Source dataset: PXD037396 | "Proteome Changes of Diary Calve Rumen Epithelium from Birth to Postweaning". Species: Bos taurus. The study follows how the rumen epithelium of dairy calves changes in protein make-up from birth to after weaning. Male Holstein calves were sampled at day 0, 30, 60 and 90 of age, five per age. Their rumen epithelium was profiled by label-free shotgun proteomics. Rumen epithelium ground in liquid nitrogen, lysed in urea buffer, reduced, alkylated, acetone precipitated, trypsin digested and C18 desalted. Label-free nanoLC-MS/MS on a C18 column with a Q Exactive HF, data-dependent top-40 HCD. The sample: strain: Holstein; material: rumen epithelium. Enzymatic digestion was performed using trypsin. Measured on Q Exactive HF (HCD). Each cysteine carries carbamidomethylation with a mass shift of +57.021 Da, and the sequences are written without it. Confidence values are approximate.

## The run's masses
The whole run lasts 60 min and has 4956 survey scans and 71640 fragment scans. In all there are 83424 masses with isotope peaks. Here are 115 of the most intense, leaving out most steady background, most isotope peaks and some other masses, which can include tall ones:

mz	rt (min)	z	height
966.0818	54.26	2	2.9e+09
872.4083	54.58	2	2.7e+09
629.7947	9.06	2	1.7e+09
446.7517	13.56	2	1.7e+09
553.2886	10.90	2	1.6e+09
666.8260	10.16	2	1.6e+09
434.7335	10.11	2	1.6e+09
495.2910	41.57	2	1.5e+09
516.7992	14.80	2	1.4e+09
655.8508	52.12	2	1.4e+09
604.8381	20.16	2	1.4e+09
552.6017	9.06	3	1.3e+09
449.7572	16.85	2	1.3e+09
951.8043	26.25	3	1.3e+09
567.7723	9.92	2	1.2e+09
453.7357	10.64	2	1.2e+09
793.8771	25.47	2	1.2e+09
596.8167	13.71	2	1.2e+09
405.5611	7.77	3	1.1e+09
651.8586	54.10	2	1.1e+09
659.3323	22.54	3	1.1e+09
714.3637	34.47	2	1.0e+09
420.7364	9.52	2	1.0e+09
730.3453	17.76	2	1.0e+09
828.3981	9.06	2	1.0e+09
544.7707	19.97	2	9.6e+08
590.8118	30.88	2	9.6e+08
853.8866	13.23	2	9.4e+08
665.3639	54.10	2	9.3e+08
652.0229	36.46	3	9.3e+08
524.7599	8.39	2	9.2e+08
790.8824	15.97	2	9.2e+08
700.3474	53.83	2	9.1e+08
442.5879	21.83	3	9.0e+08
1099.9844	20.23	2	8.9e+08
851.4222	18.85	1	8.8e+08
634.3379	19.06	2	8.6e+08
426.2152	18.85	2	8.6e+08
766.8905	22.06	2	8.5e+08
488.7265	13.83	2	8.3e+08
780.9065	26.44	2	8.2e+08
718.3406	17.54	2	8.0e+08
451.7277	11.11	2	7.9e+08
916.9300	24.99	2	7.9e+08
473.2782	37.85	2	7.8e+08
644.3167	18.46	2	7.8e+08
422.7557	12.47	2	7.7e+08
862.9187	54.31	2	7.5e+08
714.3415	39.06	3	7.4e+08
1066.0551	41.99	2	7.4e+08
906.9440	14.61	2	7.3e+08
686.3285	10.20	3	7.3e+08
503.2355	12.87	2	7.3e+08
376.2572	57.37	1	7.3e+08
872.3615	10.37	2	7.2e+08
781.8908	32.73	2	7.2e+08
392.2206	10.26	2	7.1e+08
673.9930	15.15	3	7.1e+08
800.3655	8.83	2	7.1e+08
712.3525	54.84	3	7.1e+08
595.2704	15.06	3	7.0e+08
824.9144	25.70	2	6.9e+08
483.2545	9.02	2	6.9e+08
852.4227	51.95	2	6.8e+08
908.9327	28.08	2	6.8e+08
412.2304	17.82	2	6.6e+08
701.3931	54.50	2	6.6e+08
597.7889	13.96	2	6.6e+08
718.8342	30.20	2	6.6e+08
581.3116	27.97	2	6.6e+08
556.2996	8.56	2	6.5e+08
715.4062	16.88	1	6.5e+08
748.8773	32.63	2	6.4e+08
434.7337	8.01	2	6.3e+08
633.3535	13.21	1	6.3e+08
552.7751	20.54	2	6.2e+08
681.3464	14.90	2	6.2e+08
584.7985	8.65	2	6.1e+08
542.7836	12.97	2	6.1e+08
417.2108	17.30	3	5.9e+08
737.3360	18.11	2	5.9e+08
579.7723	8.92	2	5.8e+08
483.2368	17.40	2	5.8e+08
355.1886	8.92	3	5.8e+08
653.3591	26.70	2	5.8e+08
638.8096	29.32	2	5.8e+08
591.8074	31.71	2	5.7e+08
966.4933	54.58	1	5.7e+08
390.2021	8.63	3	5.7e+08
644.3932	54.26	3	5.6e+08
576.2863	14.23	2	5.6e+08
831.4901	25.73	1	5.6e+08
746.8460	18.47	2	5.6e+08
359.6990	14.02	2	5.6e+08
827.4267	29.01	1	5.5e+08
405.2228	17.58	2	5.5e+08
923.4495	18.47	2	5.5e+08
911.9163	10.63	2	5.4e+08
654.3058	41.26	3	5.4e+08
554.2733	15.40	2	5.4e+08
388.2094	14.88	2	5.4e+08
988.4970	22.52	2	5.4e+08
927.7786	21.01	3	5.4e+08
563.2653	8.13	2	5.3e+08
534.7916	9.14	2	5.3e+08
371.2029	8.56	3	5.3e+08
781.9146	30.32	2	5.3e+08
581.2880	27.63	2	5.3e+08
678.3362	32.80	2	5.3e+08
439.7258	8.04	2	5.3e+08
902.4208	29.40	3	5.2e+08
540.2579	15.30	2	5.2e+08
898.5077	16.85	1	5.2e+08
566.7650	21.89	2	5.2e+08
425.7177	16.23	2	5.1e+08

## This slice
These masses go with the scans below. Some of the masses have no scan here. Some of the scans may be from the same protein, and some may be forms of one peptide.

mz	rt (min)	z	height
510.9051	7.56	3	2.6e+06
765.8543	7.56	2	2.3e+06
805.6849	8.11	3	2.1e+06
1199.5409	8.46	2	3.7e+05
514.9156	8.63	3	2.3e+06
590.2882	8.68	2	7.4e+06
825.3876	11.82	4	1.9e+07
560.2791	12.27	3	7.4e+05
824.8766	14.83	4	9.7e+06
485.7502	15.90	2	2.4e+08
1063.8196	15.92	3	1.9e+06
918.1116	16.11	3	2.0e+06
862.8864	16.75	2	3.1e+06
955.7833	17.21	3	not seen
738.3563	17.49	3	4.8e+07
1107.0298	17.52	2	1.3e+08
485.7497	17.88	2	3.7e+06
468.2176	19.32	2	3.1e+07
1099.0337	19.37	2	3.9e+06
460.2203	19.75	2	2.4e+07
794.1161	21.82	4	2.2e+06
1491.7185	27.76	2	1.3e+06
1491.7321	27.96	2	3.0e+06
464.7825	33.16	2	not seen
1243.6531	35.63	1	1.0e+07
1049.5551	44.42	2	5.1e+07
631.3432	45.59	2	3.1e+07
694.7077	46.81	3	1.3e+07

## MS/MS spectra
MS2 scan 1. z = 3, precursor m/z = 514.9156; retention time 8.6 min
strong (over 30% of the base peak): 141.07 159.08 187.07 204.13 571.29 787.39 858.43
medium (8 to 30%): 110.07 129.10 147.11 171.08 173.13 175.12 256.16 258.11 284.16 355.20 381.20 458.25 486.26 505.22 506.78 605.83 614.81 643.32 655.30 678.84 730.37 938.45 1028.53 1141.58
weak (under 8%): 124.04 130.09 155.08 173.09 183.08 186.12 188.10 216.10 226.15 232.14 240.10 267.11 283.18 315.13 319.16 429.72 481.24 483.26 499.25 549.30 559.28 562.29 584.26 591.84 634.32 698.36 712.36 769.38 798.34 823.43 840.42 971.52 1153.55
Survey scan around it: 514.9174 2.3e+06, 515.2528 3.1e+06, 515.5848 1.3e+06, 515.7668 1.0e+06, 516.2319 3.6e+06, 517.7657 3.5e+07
Candidate peptides:
1. GEAGSP(+15.99)GIAGPKGEDGK, probability 90%
Fragment assignments:
147.11 y1
204.13 y2
319.16 y3
505.22 y5
730.37 y7
787.39 y8
858.43 y9
429.72 y9^2+
971.52 y10
486.26 y10^2+
1028.53 y11
1141.58 y12
571.29 y12^2+
614.81 y13^2+
643.32 y14^2+
678.84 y15^2+
187.07 b2
258.11 b3
315.13 b4
129.10 y1-H2O
130.09 y1-NH3
186.12 y2-H2O
712.36 y7-H2O
769.38 y8-H2O
840.42 y9-H2O
562.29 y12-H2O^2+
634.32 y14-H2O^2+
240.10 b3-H2O
159.08 a2
155.08 internal GP
171.08 internal P(+15.99)G
226.15 internal PK
283.18 internal GPK
284.16 internal P(+15.99)GI
355.20 internal P(+15.99)GIA
584.26 internal PKGEDG

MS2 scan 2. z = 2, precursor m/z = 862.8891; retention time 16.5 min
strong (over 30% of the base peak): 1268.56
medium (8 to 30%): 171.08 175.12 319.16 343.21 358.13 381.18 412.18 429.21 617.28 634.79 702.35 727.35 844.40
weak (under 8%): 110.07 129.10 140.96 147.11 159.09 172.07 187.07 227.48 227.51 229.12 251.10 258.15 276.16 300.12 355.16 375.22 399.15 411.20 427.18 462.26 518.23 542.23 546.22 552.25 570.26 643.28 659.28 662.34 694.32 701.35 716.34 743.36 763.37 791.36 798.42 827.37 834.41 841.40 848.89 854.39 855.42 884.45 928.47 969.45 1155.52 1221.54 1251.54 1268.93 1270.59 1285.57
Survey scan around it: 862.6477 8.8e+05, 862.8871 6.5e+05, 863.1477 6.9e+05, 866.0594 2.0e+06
Candidate peptides:
1. GENGVP(+15.99)GENGAP(+15.99)GPMGPR, probability 30%
Fragment assignments:
175.12 y1
727.35 y7
855.42 y9
969.45 y10
1155.52 y12
1268.56 y13
634.79 y13^2+
187.07 b2
358.13 b4
1251.54 y13-NH3
552.25 b6-H2O
300.12 internal P(+15.99)GE

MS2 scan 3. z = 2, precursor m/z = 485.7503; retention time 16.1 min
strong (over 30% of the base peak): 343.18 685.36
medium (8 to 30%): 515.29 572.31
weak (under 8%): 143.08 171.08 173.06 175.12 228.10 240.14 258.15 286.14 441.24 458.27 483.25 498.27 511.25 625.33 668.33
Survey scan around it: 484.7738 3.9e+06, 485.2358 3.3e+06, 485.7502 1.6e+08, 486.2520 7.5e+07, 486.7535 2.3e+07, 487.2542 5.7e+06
Candidate peptides:
1. DGLP(+15.99)GGP(+15.99)GLR, probability 75%
Fragment assignments:
175.12 y1
458.27 y4
515.29 y5
572.31 y6
685.36 y7
343.18 y7^2+
173.06 b2
286.14 b3
441.24 y4-NH3
668.33 y7-NH3
258.15 a3
143.08 internal P(+15.99)G-CO
171.08 internal P(+15.99)G
228.10 internal P(+15.99)GG
511.25 internal P(+15.99)GGP(+15.99)GL

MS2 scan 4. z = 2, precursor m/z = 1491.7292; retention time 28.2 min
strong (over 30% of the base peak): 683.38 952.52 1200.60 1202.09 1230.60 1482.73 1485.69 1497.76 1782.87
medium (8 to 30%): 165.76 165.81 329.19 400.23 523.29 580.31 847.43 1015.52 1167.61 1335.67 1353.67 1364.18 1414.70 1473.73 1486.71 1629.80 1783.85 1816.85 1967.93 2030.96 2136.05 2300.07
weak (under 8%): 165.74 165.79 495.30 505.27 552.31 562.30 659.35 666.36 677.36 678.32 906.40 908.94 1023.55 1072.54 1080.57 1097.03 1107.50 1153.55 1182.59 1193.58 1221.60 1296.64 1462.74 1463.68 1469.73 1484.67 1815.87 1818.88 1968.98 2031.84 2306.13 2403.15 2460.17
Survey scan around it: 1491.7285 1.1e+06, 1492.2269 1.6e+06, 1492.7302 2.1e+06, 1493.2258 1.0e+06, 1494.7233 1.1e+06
Candidate peptides: no confident match

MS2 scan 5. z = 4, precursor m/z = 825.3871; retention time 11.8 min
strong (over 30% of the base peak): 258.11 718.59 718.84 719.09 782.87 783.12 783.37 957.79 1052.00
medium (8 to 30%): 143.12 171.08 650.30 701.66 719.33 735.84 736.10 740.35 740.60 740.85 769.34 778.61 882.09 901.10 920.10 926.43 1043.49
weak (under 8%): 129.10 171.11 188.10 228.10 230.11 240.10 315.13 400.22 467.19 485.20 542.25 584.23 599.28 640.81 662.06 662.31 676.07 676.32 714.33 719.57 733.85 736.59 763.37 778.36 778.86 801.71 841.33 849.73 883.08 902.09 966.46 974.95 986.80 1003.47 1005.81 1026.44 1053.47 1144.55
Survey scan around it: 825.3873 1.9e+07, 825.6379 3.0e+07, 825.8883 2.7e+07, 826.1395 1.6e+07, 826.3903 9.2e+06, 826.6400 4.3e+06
Candidate peptides:
1. GIP(+15.99)GSP(+15.99)GGPGSDGKPGPP(+15.99)GSQGETGRP(+15.99)GPP(+15.99)GSP(+15.99)GPR, probability 30%
Fragment assignments:
966.46 y10
640.81 y13^2+
733.85 y15^2+
926.43 y19^2+
974.95 y20^2+
650.30 y20^3+
1003.47 y21^2+
1052.00 y22^2+
701.66 y22^3+
1144.55 y24^2+
763.37 y24^3+
801.71 y25^3+
849.73 y27^3+
882.09 y28^3+
901.10 y29^3+
920.10 y30^3+
957.79 y31^3+
986.80 y32^3+
1005.81 y33^3+
1043.49 y34^3+
782.87 y34^4+
171.11 b2
778.36 b26^3+
143.12 a2
228.10 internal P(+15.99)GG
240.10 internal P(+15.99)GS-H2O
258.11 internal P(+15.99)GS
315.13 internal QGE
485.20 internal P(+15.99)GSP(+15.99)GG
542.25 internal PGSDGK
783.12 y34^4+ isotope
783.37 y34^4+ 2nd isotope

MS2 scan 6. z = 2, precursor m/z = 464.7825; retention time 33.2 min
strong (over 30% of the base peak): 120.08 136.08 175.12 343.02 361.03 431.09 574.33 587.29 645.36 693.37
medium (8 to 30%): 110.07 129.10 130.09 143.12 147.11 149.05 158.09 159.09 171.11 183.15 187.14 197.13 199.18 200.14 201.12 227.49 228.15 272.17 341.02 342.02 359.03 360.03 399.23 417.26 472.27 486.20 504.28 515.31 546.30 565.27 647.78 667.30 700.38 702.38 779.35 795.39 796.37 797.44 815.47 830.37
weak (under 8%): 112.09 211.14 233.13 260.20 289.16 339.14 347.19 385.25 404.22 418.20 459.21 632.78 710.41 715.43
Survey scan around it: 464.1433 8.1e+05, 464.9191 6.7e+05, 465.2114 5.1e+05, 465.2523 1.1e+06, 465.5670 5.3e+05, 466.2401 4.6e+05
Candidate peptides:
1. LGIAGLTGAR, probability 99%
Fragment assignments:
175.12 y1
404.22 y4
574.33 y6
645.36 y7
815.47 y9
171.11 b2
158.09 y1-NH3
228.15 y2-H2O
399.23 y9-H2O^2+
143.12 a2
112.09 immonium R-NH3

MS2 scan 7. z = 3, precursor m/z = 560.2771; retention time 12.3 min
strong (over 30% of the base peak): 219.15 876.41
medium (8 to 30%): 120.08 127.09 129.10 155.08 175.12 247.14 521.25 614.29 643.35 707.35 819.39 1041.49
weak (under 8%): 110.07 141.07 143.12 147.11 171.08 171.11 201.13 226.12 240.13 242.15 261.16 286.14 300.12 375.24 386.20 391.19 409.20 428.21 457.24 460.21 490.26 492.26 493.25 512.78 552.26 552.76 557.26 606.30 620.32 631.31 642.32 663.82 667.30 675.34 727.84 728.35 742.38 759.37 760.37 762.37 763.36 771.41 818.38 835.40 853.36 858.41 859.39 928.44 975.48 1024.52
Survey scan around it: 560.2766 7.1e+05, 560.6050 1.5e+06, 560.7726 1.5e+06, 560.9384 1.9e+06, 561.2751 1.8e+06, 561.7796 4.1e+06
Candidate peptides:
1. GPAGANGLP(+15.99)GEKGPP(+15.99)GDR, probability 75%
Fragment assignments:
175.12 y1
460.21 y4
557.26 y5
614.29 y6
742.38 y7
928.44 y9
1041.49 y10
521.25 y10^2+
606.30 y12^2+
155.08 b2
226.12 b3
620.32 b8-H2O
127.09 a2
300.12 internal P(+15.99)GE
428.21 internal P(+15.99)GEK

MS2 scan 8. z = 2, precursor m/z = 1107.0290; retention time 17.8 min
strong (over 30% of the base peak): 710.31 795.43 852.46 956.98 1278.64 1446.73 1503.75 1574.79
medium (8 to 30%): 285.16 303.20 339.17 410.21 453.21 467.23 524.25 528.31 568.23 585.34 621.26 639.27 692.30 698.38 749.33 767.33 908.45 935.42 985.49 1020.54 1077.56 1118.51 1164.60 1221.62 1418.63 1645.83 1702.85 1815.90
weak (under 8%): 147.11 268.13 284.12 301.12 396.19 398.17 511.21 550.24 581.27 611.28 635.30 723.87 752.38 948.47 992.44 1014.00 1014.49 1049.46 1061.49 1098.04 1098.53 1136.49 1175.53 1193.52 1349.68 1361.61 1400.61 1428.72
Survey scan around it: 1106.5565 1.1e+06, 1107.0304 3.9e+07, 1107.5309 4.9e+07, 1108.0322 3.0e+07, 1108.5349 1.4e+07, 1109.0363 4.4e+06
Candidate peptides:
1. GEGGPP(+15.99)GAAGPAGGSGPAGPP(+15.99)GPQGVK, probability 90%
Fragment assignments:
147.11 y1
303.20 y3
528.31 y5
585.34 y6
698.38 y7
795.43 y8
852.46 y9
1020.54 y11
1077.56 y12
1164.60 y13
1221.62 y14
1278.64 y15
1349.68 y16
1446.73 y17
723.87 y17^2+
1503.75 y18
752.38 y18^2+
1574.79 y19
1645.83 y20
1702.85 y21
1815.90 y22
908.45 y22^2+
956.98 y23^2+
985.49 y24^2+
1014.00 y25^2+
301.12 b4
398.17 b5
511.21 b6
568.23 b7
639.27 b8
710.31 b9
767.33 b10
935.42 b12
992.44 b13
1049.46 b14
1136.49 b15
1193.52 b16
1361.61 b18
1418.63 b19
1428.72 y17-H2O
948.47 y23-NH3^2+
621.26 b8-H2O
692.30 b9-H2O
749.33 b10-H2O
1400.61 b19-H2O
611.28 a8
1098.53 precursor-NH3^2+
268.13 internal GPP(+15.99)
285.16 internal QGV
339.17 internal PP(+15.99)GA
410.21 internal PP(+15.99)GAA
453.21 internal P(+15.99)GPQG
467.23 internal PP(+15.99)GAAG

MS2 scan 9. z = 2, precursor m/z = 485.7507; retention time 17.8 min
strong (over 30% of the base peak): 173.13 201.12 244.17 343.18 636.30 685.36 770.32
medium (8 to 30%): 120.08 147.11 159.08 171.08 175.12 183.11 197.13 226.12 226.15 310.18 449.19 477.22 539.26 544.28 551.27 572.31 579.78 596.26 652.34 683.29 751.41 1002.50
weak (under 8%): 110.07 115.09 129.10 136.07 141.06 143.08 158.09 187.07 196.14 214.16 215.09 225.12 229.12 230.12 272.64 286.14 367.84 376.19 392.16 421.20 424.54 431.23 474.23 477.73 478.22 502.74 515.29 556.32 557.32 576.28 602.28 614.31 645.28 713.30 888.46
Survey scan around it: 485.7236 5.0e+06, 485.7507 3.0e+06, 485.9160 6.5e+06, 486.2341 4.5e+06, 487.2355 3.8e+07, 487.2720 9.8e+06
Candidate peptides:
1. DGLP(+15.99)GGP(+15.99)GLR, probability 60%
Fragment assignments:
175.12 y1
515.29 y5
572.31 y6
685.36 y7
343.18 y7^2+
286.14 b3
683.29 b8
158.09 y1-NH3

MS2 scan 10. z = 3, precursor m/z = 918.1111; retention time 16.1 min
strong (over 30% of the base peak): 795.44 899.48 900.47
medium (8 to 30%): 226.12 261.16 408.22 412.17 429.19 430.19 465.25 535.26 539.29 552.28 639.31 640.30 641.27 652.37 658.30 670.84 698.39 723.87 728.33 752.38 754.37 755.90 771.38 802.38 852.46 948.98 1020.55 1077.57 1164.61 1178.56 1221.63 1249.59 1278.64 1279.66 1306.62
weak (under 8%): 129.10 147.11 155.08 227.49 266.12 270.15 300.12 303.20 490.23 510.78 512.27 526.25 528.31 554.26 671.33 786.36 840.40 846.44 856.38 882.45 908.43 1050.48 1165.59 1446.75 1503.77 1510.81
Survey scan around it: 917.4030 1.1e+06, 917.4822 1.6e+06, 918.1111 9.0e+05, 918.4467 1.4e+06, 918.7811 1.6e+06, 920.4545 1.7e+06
Against scan 8, the neutral mass is about 539.27 Da heavier. The peaks in common include scan 8's y12, y13, y14, y15, y17, y17^2+, y18 and y18^2+. Shifted by that mass: that scan's b6 to 1050.48 (b12 here), b8 to 1178.56 (b14 here), b9 to 1249.59 (b15 here), b10 to 1306.62 (b16 here).
Candidate peptides:
1. GAP(+15.99)GEKGEGGPPGAAGPAGGSGPAGPP(+15.99)GPQGVK, probability 60%
2. GAPGEKGEGGPP(+15.99)GAAGPAGGSGPAGPP(+15.99)GPQGVK, probability 5%
3. GAPGEKGEGGP(+15.99)PGAAGPAGGSGPAGPP(+15.99)GPQGVK, probability 5%
Fragment assignments for the first candidate:
147.11 y1
303.20 y3
528.31 y5
698.39 y7
795.44 y8
852.46 y9
1020.55 y11
510.78 y11^2+
1077.57 y12
539.29 y12^2+
1164.61 y13
1221.63 y14
1278.64 y15
1446.75 y17
723.87 y17^2+
1503.77 y18
752.38 y18^2+
900.47 y22^2+
948.98 y23^2+
856.38 b10
1050.48 b12
554.26 b13^2+
1178.56 b14
1249.59 b15
1306.62 b16
129.10 y1-H2O
786.36 b20-NH3^2+
155.08 internal GP
226.12 internal PQ
300.12 internal P(+15.99)GE
552.28 internal P(+15.99)GPQGV

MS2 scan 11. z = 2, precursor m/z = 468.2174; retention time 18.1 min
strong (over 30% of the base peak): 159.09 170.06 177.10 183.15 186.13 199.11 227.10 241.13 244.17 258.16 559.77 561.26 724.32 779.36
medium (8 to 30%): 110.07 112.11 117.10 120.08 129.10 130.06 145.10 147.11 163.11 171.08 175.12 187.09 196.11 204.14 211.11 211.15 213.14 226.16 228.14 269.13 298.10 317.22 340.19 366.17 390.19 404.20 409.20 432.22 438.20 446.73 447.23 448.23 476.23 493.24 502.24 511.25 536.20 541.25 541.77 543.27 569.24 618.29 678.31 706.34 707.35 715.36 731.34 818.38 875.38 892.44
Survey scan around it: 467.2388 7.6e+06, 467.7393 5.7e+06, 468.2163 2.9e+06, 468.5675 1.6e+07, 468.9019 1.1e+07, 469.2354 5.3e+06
Candidate peptides:
1. GFP(+15.99)GP(+15.99)P(+15.99)GMK, probability 50%
2. GFP(+15.99)GPP(+15.99)GM(+15.99)K, probability 15%
3. GFP(+15.99)GP(+15.99)PGM(+15.99)K, probability 10%
Fragment assignments for the first candidate:
147.11 y1
561.26 y5
618.29 y6
731.34 y7
366.17 y7^2+
129.10 y1-H2O
187.09 b2-H2O
177.10 a2
120.08 immonium F

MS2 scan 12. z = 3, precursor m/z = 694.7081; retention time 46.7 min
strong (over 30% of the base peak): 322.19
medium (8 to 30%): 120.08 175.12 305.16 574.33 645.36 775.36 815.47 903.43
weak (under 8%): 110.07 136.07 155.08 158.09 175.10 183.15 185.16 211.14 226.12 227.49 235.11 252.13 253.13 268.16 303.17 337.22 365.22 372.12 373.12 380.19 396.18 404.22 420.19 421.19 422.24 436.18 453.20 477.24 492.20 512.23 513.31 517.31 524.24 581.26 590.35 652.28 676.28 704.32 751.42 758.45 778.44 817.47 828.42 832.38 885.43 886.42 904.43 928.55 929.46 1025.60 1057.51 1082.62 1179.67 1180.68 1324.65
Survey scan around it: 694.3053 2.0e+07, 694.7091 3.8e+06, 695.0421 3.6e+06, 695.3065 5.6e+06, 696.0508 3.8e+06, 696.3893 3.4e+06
Compared with scan 6, this peptide measures about 1153.55 Da heavier. Recurring here: scan 6's y1, y4, y6, y7 and y9. Moved by the same mass: scan 6's b2 to 1324.65 (b16 here).
Candidate peptides:
1. GAP(+15.99)GPQGPPGAPGPLGIAGLTGAR, probability 65%
2. GAPGP(+15.99)QGPPGAPGPLGIAGLTGAR, probability 10%
Fragment assignments for the first candidate:
175.12 y1
303.17 y3
404.22 y4
517.31 y5
574.33 y6
645.36 y7
758.45 y8
815.47 y9
928.55 y10
1025.60 y11
513.31 y11^2+
1082.62 y12
1179.67 y13
590.35 y13^2+
751.42 y17^2+
396.18 b5
524.24 b6
581.26 b7
775.36 b9
832.38 b10
903.43 b11
1057.51 b13
1324.65 b16
158.09 y1-NH3
885.43 b11-H2O
886.42 b11-NH3
155.08 internal GP
183.15 internal PL-CO
211.14 internal PL
252.13 internal GPP
268.16 internal GPL
365.22 internal PGPL
380.19 internal PQGP
422.24 internal PGPLG
453.20 internal P(+15.99)GPQG
477.24 internal PQGPP
1180.68 y13 isotope

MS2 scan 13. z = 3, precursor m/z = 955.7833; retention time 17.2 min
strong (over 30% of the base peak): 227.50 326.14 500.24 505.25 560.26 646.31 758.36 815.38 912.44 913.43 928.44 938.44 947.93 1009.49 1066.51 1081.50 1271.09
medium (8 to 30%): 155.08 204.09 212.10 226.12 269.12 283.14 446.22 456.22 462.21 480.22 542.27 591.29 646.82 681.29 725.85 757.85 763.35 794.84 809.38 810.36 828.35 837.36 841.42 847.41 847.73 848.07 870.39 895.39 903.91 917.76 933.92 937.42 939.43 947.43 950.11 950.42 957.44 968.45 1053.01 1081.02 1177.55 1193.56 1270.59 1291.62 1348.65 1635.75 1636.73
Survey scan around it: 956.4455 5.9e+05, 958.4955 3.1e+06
Candidate peptides:
1. GGPGGPGPQGPAGKN(+0.98)GETGPQGPPGPTGPSGDK, probability 80%
Fragment assignments:
560.26 y6
758.36 y8
815.38 y9
912.44 y10
1009.49 y11
505.25 y11^2+
1066.51 y12
1291.62 y14
646.31 y14^2+
1348.65 y15
1635.75 y18
968.45 y21^2+
1081.02 y24^2+
1193.56 y26^2+
1270.59 y28^2+
917.76 y31^3+
212.10 b3
269.12 b4
326.14 b5
480.22 b7
1177.55 y13-NH3
809.38 y18-H2O^2+
462.21 b7-H2O
913.43 b12-NH3
950.11 precursor-NH3^3+
155.08 internal GP
226.12 internal PQ
283.14 internal GPQ
1271.09 y28^2+ isotope

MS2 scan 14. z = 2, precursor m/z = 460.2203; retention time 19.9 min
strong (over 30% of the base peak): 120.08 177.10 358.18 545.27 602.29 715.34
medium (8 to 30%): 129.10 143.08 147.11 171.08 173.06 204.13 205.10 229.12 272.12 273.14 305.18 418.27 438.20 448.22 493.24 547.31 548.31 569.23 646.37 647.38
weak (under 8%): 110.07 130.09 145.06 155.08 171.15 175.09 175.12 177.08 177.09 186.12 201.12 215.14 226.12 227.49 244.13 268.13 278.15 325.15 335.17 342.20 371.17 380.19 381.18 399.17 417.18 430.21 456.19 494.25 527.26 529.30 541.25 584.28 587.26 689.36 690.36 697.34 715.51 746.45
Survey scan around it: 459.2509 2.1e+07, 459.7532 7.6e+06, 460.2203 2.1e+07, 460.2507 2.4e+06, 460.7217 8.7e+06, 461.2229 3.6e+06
Candidate peptides:
1. GFP(+15.99)GPP(+15.99)GMK, probability 75%
Fragment assignments:
147.11 y1
278.15 y2
335.17 y3
448.22 y4
545.27 y5
273.14 y5^2+
602.29 y6
715.34 y7
358.18 y7^2+
205.10 b2
129.10 y1-H2O
130.09 y1-NH3
430.21 y4-H2O
177.10 a2
143.08 internal P(+15.99)G-CO
155.08 internal GP
171.08 internal P(+15.99)G
268.13 internal P(+15.99)GP
325.15 internal GPP(+15.99)G
381.18 internal P(+15.99)GPP(+15.99)
399.17 internal PP(+15.99)GM
438.20 internal P(+15.99)GPP(+15.99)G
569.23 internal P(+15.99)GPP(+15.99)GM
120.08 immonium F

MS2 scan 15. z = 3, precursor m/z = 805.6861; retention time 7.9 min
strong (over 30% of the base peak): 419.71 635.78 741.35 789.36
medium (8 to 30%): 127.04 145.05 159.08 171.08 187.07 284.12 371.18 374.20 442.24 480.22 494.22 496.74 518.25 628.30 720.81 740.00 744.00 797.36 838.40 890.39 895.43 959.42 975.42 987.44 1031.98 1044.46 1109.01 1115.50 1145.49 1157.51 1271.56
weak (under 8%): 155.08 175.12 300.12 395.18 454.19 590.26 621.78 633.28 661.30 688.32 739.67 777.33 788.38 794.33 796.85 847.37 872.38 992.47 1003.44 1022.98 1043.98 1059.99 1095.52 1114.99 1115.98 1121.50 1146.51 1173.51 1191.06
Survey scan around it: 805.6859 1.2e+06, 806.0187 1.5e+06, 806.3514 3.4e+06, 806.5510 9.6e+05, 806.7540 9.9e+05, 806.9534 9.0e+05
Candidate peptides:
1. GEP(+15.99)GPQGHAGAP(+15.99)GP(+15.99)P(+15.99)GPP(+15.99)GSDGSP(+15.99)GGK, probability 70%
Fragment assignments:
374.20 y4
518.25 y6
633.28 y7
777.33 y9
890.39 y10
987.44 y11
494.22 y11^2+
1044.46 y12
1157.51 y13
635.78 y14^2+
720.81 y16^2+
1114.99 y25^2+
187.07 b2
300.12 b3
454.19 b5
847.37 b9
975.42 b11
1145.49 b13
872.38 y10-H2O
159.08 a2
284.12 internal P(+15.99)GP(+15.99)
590.26 internal P(+15.99)GPQGH
1115.50 y25^2+ isotope

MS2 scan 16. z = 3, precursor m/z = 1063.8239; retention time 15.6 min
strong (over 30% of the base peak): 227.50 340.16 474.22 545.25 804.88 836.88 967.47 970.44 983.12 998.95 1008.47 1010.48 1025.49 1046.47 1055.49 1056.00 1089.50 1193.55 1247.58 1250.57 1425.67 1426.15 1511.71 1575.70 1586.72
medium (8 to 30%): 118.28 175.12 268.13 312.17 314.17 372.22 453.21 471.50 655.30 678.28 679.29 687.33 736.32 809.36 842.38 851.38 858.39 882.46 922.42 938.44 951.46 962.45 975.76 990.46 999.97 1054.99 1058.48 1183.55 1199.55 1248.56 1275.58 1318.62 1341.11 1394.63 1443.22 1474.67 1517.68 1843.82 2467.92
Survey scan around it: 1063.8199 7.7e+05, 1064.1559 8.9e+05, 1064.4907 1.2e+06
Candidate peptides:
1. GGAGPP(+15.99)GP(+15.99)EGGKGAAGPP(+15.99)GPP(+15.99)GSAGTP(+15.99)GLQGM(+15.99)P(+15.99)GER, probability 25%
2. GGAGP(+15.99)P(+15.99)GPEGGKGAAGPP(+15.99)GPP(+15.99)GSAGTP(+15.99)GLQGM(+15.99)P(+15.99)GER, probability 10%
Fragment assignments for the first candidate:
175.12 y1
474.22 y4
678.28 y6
1089.50 y10
545.25 y10^2+
1247.58 y12
1318.62 y13
1575.70 y16
836.88 y17^2+
970.44 y20^2+
998.95 y21^2+
1425.67 y31^2+
340.16 b5
453.21 b6
1193.55 b15
1250.57 b16
1517.68 b19
1025.49 y10-CH4SO
1511.71 y16-CH4SO
804.88 y17-CH4SO^2+
938.44 y20-CH4SO^2+
1275.58 y28-NH3^2+
1183.55 b29-H2O^2+
312.17 a5
268.13 internal GPP(+15.99)

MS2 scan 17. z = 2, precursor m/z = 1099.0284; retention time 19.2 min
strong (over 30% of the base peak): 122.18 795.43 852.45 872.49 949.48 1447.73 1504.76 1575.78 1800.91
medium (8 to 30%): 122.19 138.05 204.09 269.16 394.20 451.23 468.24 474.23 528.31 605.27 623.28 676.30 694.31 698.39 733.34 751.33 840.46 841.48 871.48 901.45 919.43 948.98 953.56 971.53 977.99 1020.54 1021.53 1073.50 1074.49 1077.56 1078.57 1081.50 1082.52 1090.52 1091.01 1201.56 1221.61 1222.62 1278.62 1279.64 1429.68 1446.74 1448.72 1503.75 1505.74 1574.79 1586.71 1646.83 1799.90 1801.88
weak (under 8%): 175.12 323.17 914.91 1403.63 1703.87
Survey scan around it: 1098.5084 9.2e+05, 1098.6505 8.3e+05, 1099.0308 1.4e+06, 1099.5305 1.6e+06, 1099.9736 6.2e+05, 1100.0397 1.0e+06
Against scan 8, this peptide measures about 16.00 Da lighter. The peaks in common include scan 8's y9, y11, y12, y14, y15, y17, y18 and y19. Shifted by that mass: that scan's b8 to 623.28, b9 to 694.31, b10 to 751.33, b12 to 919.43, y22 to 1799.90.
Candidate peptides:
1. GEGGPPGAAGPAGGSGPAGPP(+15.99)GPQGVK, probability 70%
Fragment assignments:
528.31 y5
698.39 y7
795.43 y8
852.45 y9
1020.54 y11
1077.56 y12
1221.61 y14
1278.62 y15
1446.74 y17
1503.75 y18
1574.79 y19
1799.90 y22
948.98 y23^2+
623.28 b8
694.31 b9
751.33 b10
919.43 b12
605.27 b8-H2O
676.30 b9-H2O
733.34 b10-H2O
1090.52 precursor-NH3^2+
323.17 internal PPGA
394.20 internal PPGAA
451.23 internal PPGAAG
1078.57 y12 isotope

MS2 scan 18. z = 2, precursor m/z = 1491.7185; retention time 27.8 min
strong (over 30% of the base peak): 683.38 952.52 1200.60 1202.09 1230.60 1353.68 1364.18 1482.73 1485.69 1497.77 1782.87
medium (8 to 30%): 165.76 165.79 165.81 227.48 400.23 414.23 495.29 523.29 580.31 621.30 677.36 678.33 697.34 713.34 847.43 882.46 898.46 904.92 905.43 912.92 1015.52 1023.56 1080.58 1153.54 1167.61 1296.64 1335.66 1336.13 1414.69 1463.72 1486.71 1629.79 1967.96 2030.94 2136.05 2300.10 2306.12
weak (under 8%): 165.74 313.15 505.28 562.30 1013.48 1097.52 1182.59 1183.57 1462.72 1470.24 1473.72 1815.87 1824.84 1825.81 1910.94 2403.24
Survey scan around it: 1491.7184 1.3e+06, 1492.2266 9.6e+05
Candidate peptides: unknown

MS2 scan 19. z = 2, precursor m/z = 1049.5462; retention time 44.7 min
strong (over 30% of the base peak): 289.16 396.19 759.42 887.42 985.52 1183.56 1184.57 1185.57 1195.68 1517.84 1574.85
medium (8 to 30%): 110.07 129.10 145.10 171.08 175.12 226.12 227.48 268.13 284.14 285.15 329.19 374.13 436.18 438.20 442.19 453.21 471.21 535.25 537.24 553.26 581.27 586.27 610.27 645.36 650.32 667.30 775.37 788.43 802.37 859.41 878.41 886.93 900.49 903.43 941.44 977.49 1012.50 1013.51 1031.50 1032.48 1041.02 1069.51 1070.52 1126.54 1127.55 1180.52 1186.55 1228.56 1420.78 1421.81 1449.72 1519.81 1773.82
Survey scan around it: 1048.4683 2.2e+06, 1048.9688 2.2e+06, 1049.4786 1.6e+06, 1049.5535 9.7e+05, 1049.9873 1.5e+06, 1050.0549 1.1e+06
Candidate peptides:
1. GAP(+15.99)GPQGPPGAP(+15.99)GPLGIAGLTGAR, probability 35%
Fragment assignments:
175.12 y1
645.36 y7
1195.68 y13
1420.78 y16
1517.84 y17
759.42 y17^2+
1574.85 y18
900.49 y20^2+
985.52 y22^2+
396.19 b5
581.27 b7
775.37 b9
903.43 b11
226.12 internal PGA
268.13 internal P(+15.99)GP
453.21 internal P(+15.99)GPQG

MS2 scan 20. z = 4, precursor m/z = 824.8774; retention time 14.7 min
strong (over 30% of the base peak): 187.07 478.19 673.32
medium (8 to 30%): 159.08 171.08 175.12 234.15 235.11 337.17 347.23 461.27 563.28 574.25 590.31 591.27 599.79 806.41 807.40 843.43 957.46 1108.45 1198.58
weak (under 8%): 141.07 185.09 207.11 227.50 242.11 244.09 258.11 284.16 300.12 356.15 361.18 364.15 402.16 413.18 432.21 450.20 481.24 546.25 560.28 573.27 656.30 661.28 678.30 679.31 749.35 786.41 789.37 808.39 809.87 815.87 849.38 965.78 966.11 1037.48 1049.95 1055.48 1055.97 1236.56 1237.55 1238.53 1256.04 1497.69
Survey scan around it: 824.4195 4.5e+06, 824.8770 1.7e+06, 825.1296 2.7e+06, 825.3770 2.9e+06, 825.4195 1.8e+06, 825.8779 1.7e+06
Candidate peptides:
1. GEAGSP(+15.99)GIAGP(+15.99)KGEDGKDGSP(+15.99)GEP(+15.99)GANGLP(+15.99)GAAGER, probability 35%
Fragment assignments:
175.12 y1
361.18 y3
432.21 y4
560.28 y6
673.32 y7
337.17 y7^2+
786.41 y8
843.43 y9
957.46 y10
1198.58 y13
599.79 y13^2+
1497.69 y16
749.35 y16^2+
965.78 y31^3+
1037.48 y34^3+
187.07 b2
258.11 b3
402.16 b5
678.30 b15^2+
1049.95 b23^2+
1256.04 b28^2+
656.30 y7-NH3
591.27 y13-NH3^2+
159.08 a2
171.08 internal P(+15.99)G
242.11 internal AGP(+15.99)
284.16 internal P(+15.99)GI
300.12 internal P(+15.99)GE
356.15 internal P(+15.99)GAN
413.18 internal P(+15.99)GANG

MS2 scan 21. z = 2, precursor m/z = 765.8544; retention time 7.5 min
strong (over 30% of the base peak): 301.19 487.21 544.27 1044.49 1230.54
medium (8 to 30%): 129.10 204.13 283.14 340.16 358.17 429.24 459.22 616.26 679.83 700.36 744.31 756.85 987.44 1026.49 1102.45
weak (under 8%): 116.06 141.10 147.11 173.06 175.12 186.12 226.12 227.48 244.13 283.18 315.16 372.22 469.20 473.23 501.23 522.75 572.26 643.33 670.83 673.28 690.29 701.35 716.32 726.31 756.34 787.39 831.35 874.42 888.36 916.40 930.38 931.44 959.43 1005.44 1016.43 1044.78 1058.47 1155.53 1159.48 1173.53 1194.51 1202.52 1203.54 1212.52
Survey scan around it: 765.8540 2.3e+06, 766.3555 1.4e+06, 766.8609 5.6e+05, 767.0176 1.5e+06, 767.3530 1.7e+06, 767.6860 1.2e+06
Candidate peptides:
1. GDKGEP(+15.99)GSSGVDGAPGK, probability 90%
Fragment assignments:
147.11 y1
204.13 y2
301.19 y3
372.22 y4
429.24 y5
544.27 y6
643.33 y7
700.36 y8
787.39 y9
874.42 y10
931.44 y11
1044.49 y12
522.75 y12^2+
1173.53 y13
679.83 y15^2+
173.06 b2
358.17 b4
487.21 b5
744.31 b8
831.35 b9
888.36 b10
987.44 b11
1102.45 b12
1159.48 b13
129.10 y1-H2O
186.12 y2-H2O
283.18 y3-H2O
1026.49 y12-H2O
1155.53 y13-H2O
670.83 y15-H2O^2+
283.14 b3-H2O
340.16 b4-H2O
469.20 b5-H2O
726.31 b8-H2O
1212.52 b14-H2O
459.22 a5
716.32 a8
756.85 precursor-H2O^2+
226.12 internal GAP
244.13 internal DK
315.16 internal KGE
501.23 internal P(+15.99)GSSGV

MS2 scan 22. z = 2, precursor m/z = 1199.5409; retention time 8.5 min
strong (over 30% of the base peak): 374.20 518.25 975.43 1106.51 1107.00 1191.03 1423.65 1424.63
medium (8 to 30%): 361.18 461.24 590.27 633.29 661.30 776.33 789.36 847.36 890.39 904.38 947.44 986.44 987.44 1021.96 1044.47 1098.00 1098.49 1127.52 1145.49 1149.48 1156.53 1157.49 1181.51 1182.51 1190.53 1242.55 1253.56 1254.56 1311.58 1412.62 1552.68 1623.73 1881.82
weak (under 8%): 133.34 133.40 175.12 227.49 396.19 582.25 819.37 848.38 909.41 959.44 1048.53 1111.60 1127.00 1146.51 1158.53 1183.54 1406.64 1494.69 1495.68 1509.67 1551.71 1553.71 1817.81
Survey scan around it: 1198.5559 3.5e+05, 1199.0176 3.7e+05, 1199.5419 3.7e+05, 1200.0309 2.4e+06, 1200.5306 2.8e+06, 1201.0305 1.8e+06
Candidate peptides:
1. GEP(+15.99)GPQGHAGAP(+15.99)GPP(+15.99)GPP(+15.99)GSNGSP(+15.99)GGK, probability 65%
Fragment assignments:
374.20 y4
461.24 y5
518.25 y6
986.44 y11
1156.53 y13
1253.56 y14
1423.65 y16
1494.69 y17
1551.71 y18
1106.51 y25^2+
582.25 b6
776.33 b8
847.36 b9
904.38 b10
975.43 b11
1145.49 b13
1242.55 b14
1412.62 b16
1509.67 b17
1406.64 y16-NH3
1098.00 y25-NH3^2+
819.37 a9
947.44 a11
1190.53 precursor-H2O^2+
1191.03 precursor-NH3^2+
396.19 internal P(+15.99)GPQ
590.27 internal P(+15.99)GPQGH

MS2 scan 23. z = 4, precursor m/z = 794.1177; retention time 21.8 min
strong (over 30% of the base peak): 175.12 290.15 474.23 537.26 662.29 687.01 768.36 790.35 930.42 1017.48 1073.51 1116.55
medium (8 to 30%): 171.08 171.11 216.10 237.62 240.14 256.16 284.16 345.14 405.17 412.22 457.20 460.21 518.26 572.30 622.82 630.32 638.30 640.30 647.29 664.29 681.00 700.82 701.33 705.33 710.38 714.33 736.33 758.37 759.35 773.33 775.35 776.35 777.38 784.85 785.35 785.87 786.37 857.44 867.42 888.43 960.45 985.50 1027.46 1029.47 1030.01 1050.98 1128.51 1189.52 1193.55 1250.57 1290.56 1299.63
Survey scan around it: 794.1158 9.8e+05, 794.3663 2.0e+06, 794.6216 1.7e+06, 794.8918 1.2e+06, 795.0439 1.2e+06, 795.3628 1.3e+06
Candidate peptides:
1. GGAGPP(+15.99)GP(+15.99)EGGKGAAGPP(+15.99)GPP(+15.99)GSAGTP(+15.99)GLQGMP(+15.99)GER, probability 30%
Fragment assignments:
175.12 y1
474.23 y4
237.62 y4^2+
662.29 y6
790.35 y7
960.45 y9
1073.51 y10
537.26 y10^2+
1193.55 b15
1250.57 b16
759.35 b19^2+
1050.98 b26^2+
457.20 y4-NH3
773.33 y7-NH3
1017.48 y22-H2O^2+
216.10 internal GSA
284.16 internal P(+15.99)GL
412.22 internal P(+15.99)GLQ

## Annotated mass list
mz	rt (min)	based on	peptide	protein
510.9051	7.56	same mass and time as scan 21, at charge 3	GDKGEP(+15.99)GSSGVDGAPGK	COL3A1
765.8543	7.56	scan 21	GDKGEP(+15.99)GSSGVDGAPGK	COL3A1
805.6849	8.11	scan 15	GEP(+15.99)GPQGHAGAP(+15.99)GP(+15.99)P(+15.99)GPP(+15.99)GSDGSP(+15.99)GGK (uncertain)	COL3A1, if the peptide is right
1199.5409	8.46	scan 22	GEP(+15.99)GPQGHAGAP(+15.99)GPP(+15.99)GPP(+15.99)GSNGSP(+15.99)GGK (uncertain)	a variant or close relative of COL3A1, if the peptide is right
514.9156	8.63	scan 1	GEAGSP(+15.99)GIAGPKGEDGK	COL3A1
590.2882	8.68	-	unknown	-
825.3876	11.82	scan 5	GIP(+15.99)GSP(+15.99)GGPGSDGKPGPP(+15.99)GSQGETGRP(+15.99)GPP(+15.99)GSP(+15.99)GPR (only a guess)	COL3A1 (or a close relative), if the peptide is right
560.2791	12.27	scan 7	GPAGANGLP(+15.99)GEKGPP(+15.99)GDR (uncertain)	COL3A1, if the peptide is right
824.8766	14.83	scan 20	GEAGSP(+15.99)GIAGP(+15.99)KGEDGKDGSP(+15.99)GEP(+15.99)GANGLP(+15.99)GAAGER (only a guess)	COL3A1, if the peptide is right
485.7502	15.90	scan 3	DGLP(+15.99)GGP(+15.99)GLR (uncertain)	COL3A1 (or a close relative), if the peptide is right
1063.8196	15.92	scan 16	GGAGPP(+15.99)GP(+15.99)EGGKGAAGPP(+15.99)GPP(+15.99)GSAGTP(+15.99)GLQGM(+15.99)P(+15.99)GER (only a guess)	COL3A1, if the peptide is right
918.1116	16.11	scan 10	GAP(+15.99)GEKGEGGPPGAAGPAGGSGPAGPP(+15.99)GPQGVK (uncertain)	COL3A1, if the peptide is right
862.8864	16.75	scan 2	GENGVP(+15.99)GENGAP(+15.99)GPMGPR (only a guess)	a variant or close relative of COL3A1, if the peptide is right
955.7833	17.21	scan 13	GGPGGPGPQGPAGKN(+0.98)GETGPQGPPGPTGPSGDK (uncertain)	COL3A1, if the peptide is right
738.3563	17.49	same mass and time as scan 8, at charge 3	GEGGPP(+15.99)GAAGPAGGSGPAGPP(+15.99)GPQGVK	COL3A1
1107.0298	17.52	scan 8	GEGGPP(+15.99)GAAGPAGGSGPAGPP(+15.99)GPQGVK	COL3A1
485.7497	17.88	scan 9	DGLP(+15.99)GGP(+15.99)GLR (uncertain)	COL3A1 (or a close relative), if the peptide is right
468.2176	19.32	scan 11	GFP(+15.99)GP(+15.99)P(+15.99)GMK (uncertain)	COL3A1, if the peptide is right
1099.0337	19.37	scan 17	GEGGPPGAAGPAGGSGPAGPP(+15.99)GPQGVK (uncertain)	COL3A1, if the peptide is right
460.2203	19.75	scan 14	GFP(+15.99)GPP(+15.99)GMK (uncertain)	COL3A1, if the peptide is right
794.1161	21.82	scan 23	GGAGPP(+15.99)GP(+15.99)EGGKGAAGPP(+15.99)GPP(+15.99)GSAGTP(+15.99)GLQGMP(+15.99)GER (only a guess)	COL3A1, if the peptide is right
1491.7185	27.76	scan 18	unknown	-
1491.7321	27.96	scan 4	unknown	-
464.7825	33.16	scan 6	LGIAGLTGAR	COL3A1
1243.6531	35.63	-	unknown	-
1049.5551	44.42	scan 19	GAP(+15.99)GPQGPPGAP(+15.99)GPLGIAGLTGAR (only a guess)	COL3A1, if the peptide is right
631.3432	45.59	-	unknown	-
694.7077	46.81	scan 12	GAP(+15.99)GPQGPPGAPGPLGIAGLTGAR (uncertain)	COL3A1, if the peptide is right

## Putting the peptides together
- Scans 1, 6, 8 and 21: 4 peptides of Collagen alpha-1(III) chain (COL3A1, P04258). These scans cover residues 294-310, 585-601, 678-704 and 791-800 of its 1049 residues. Scans 2, 3, 5, 7, 9, 10, 11, 12, 13, 14, 15, 16, 17, 19, 20, 22 and 23 may belong here too.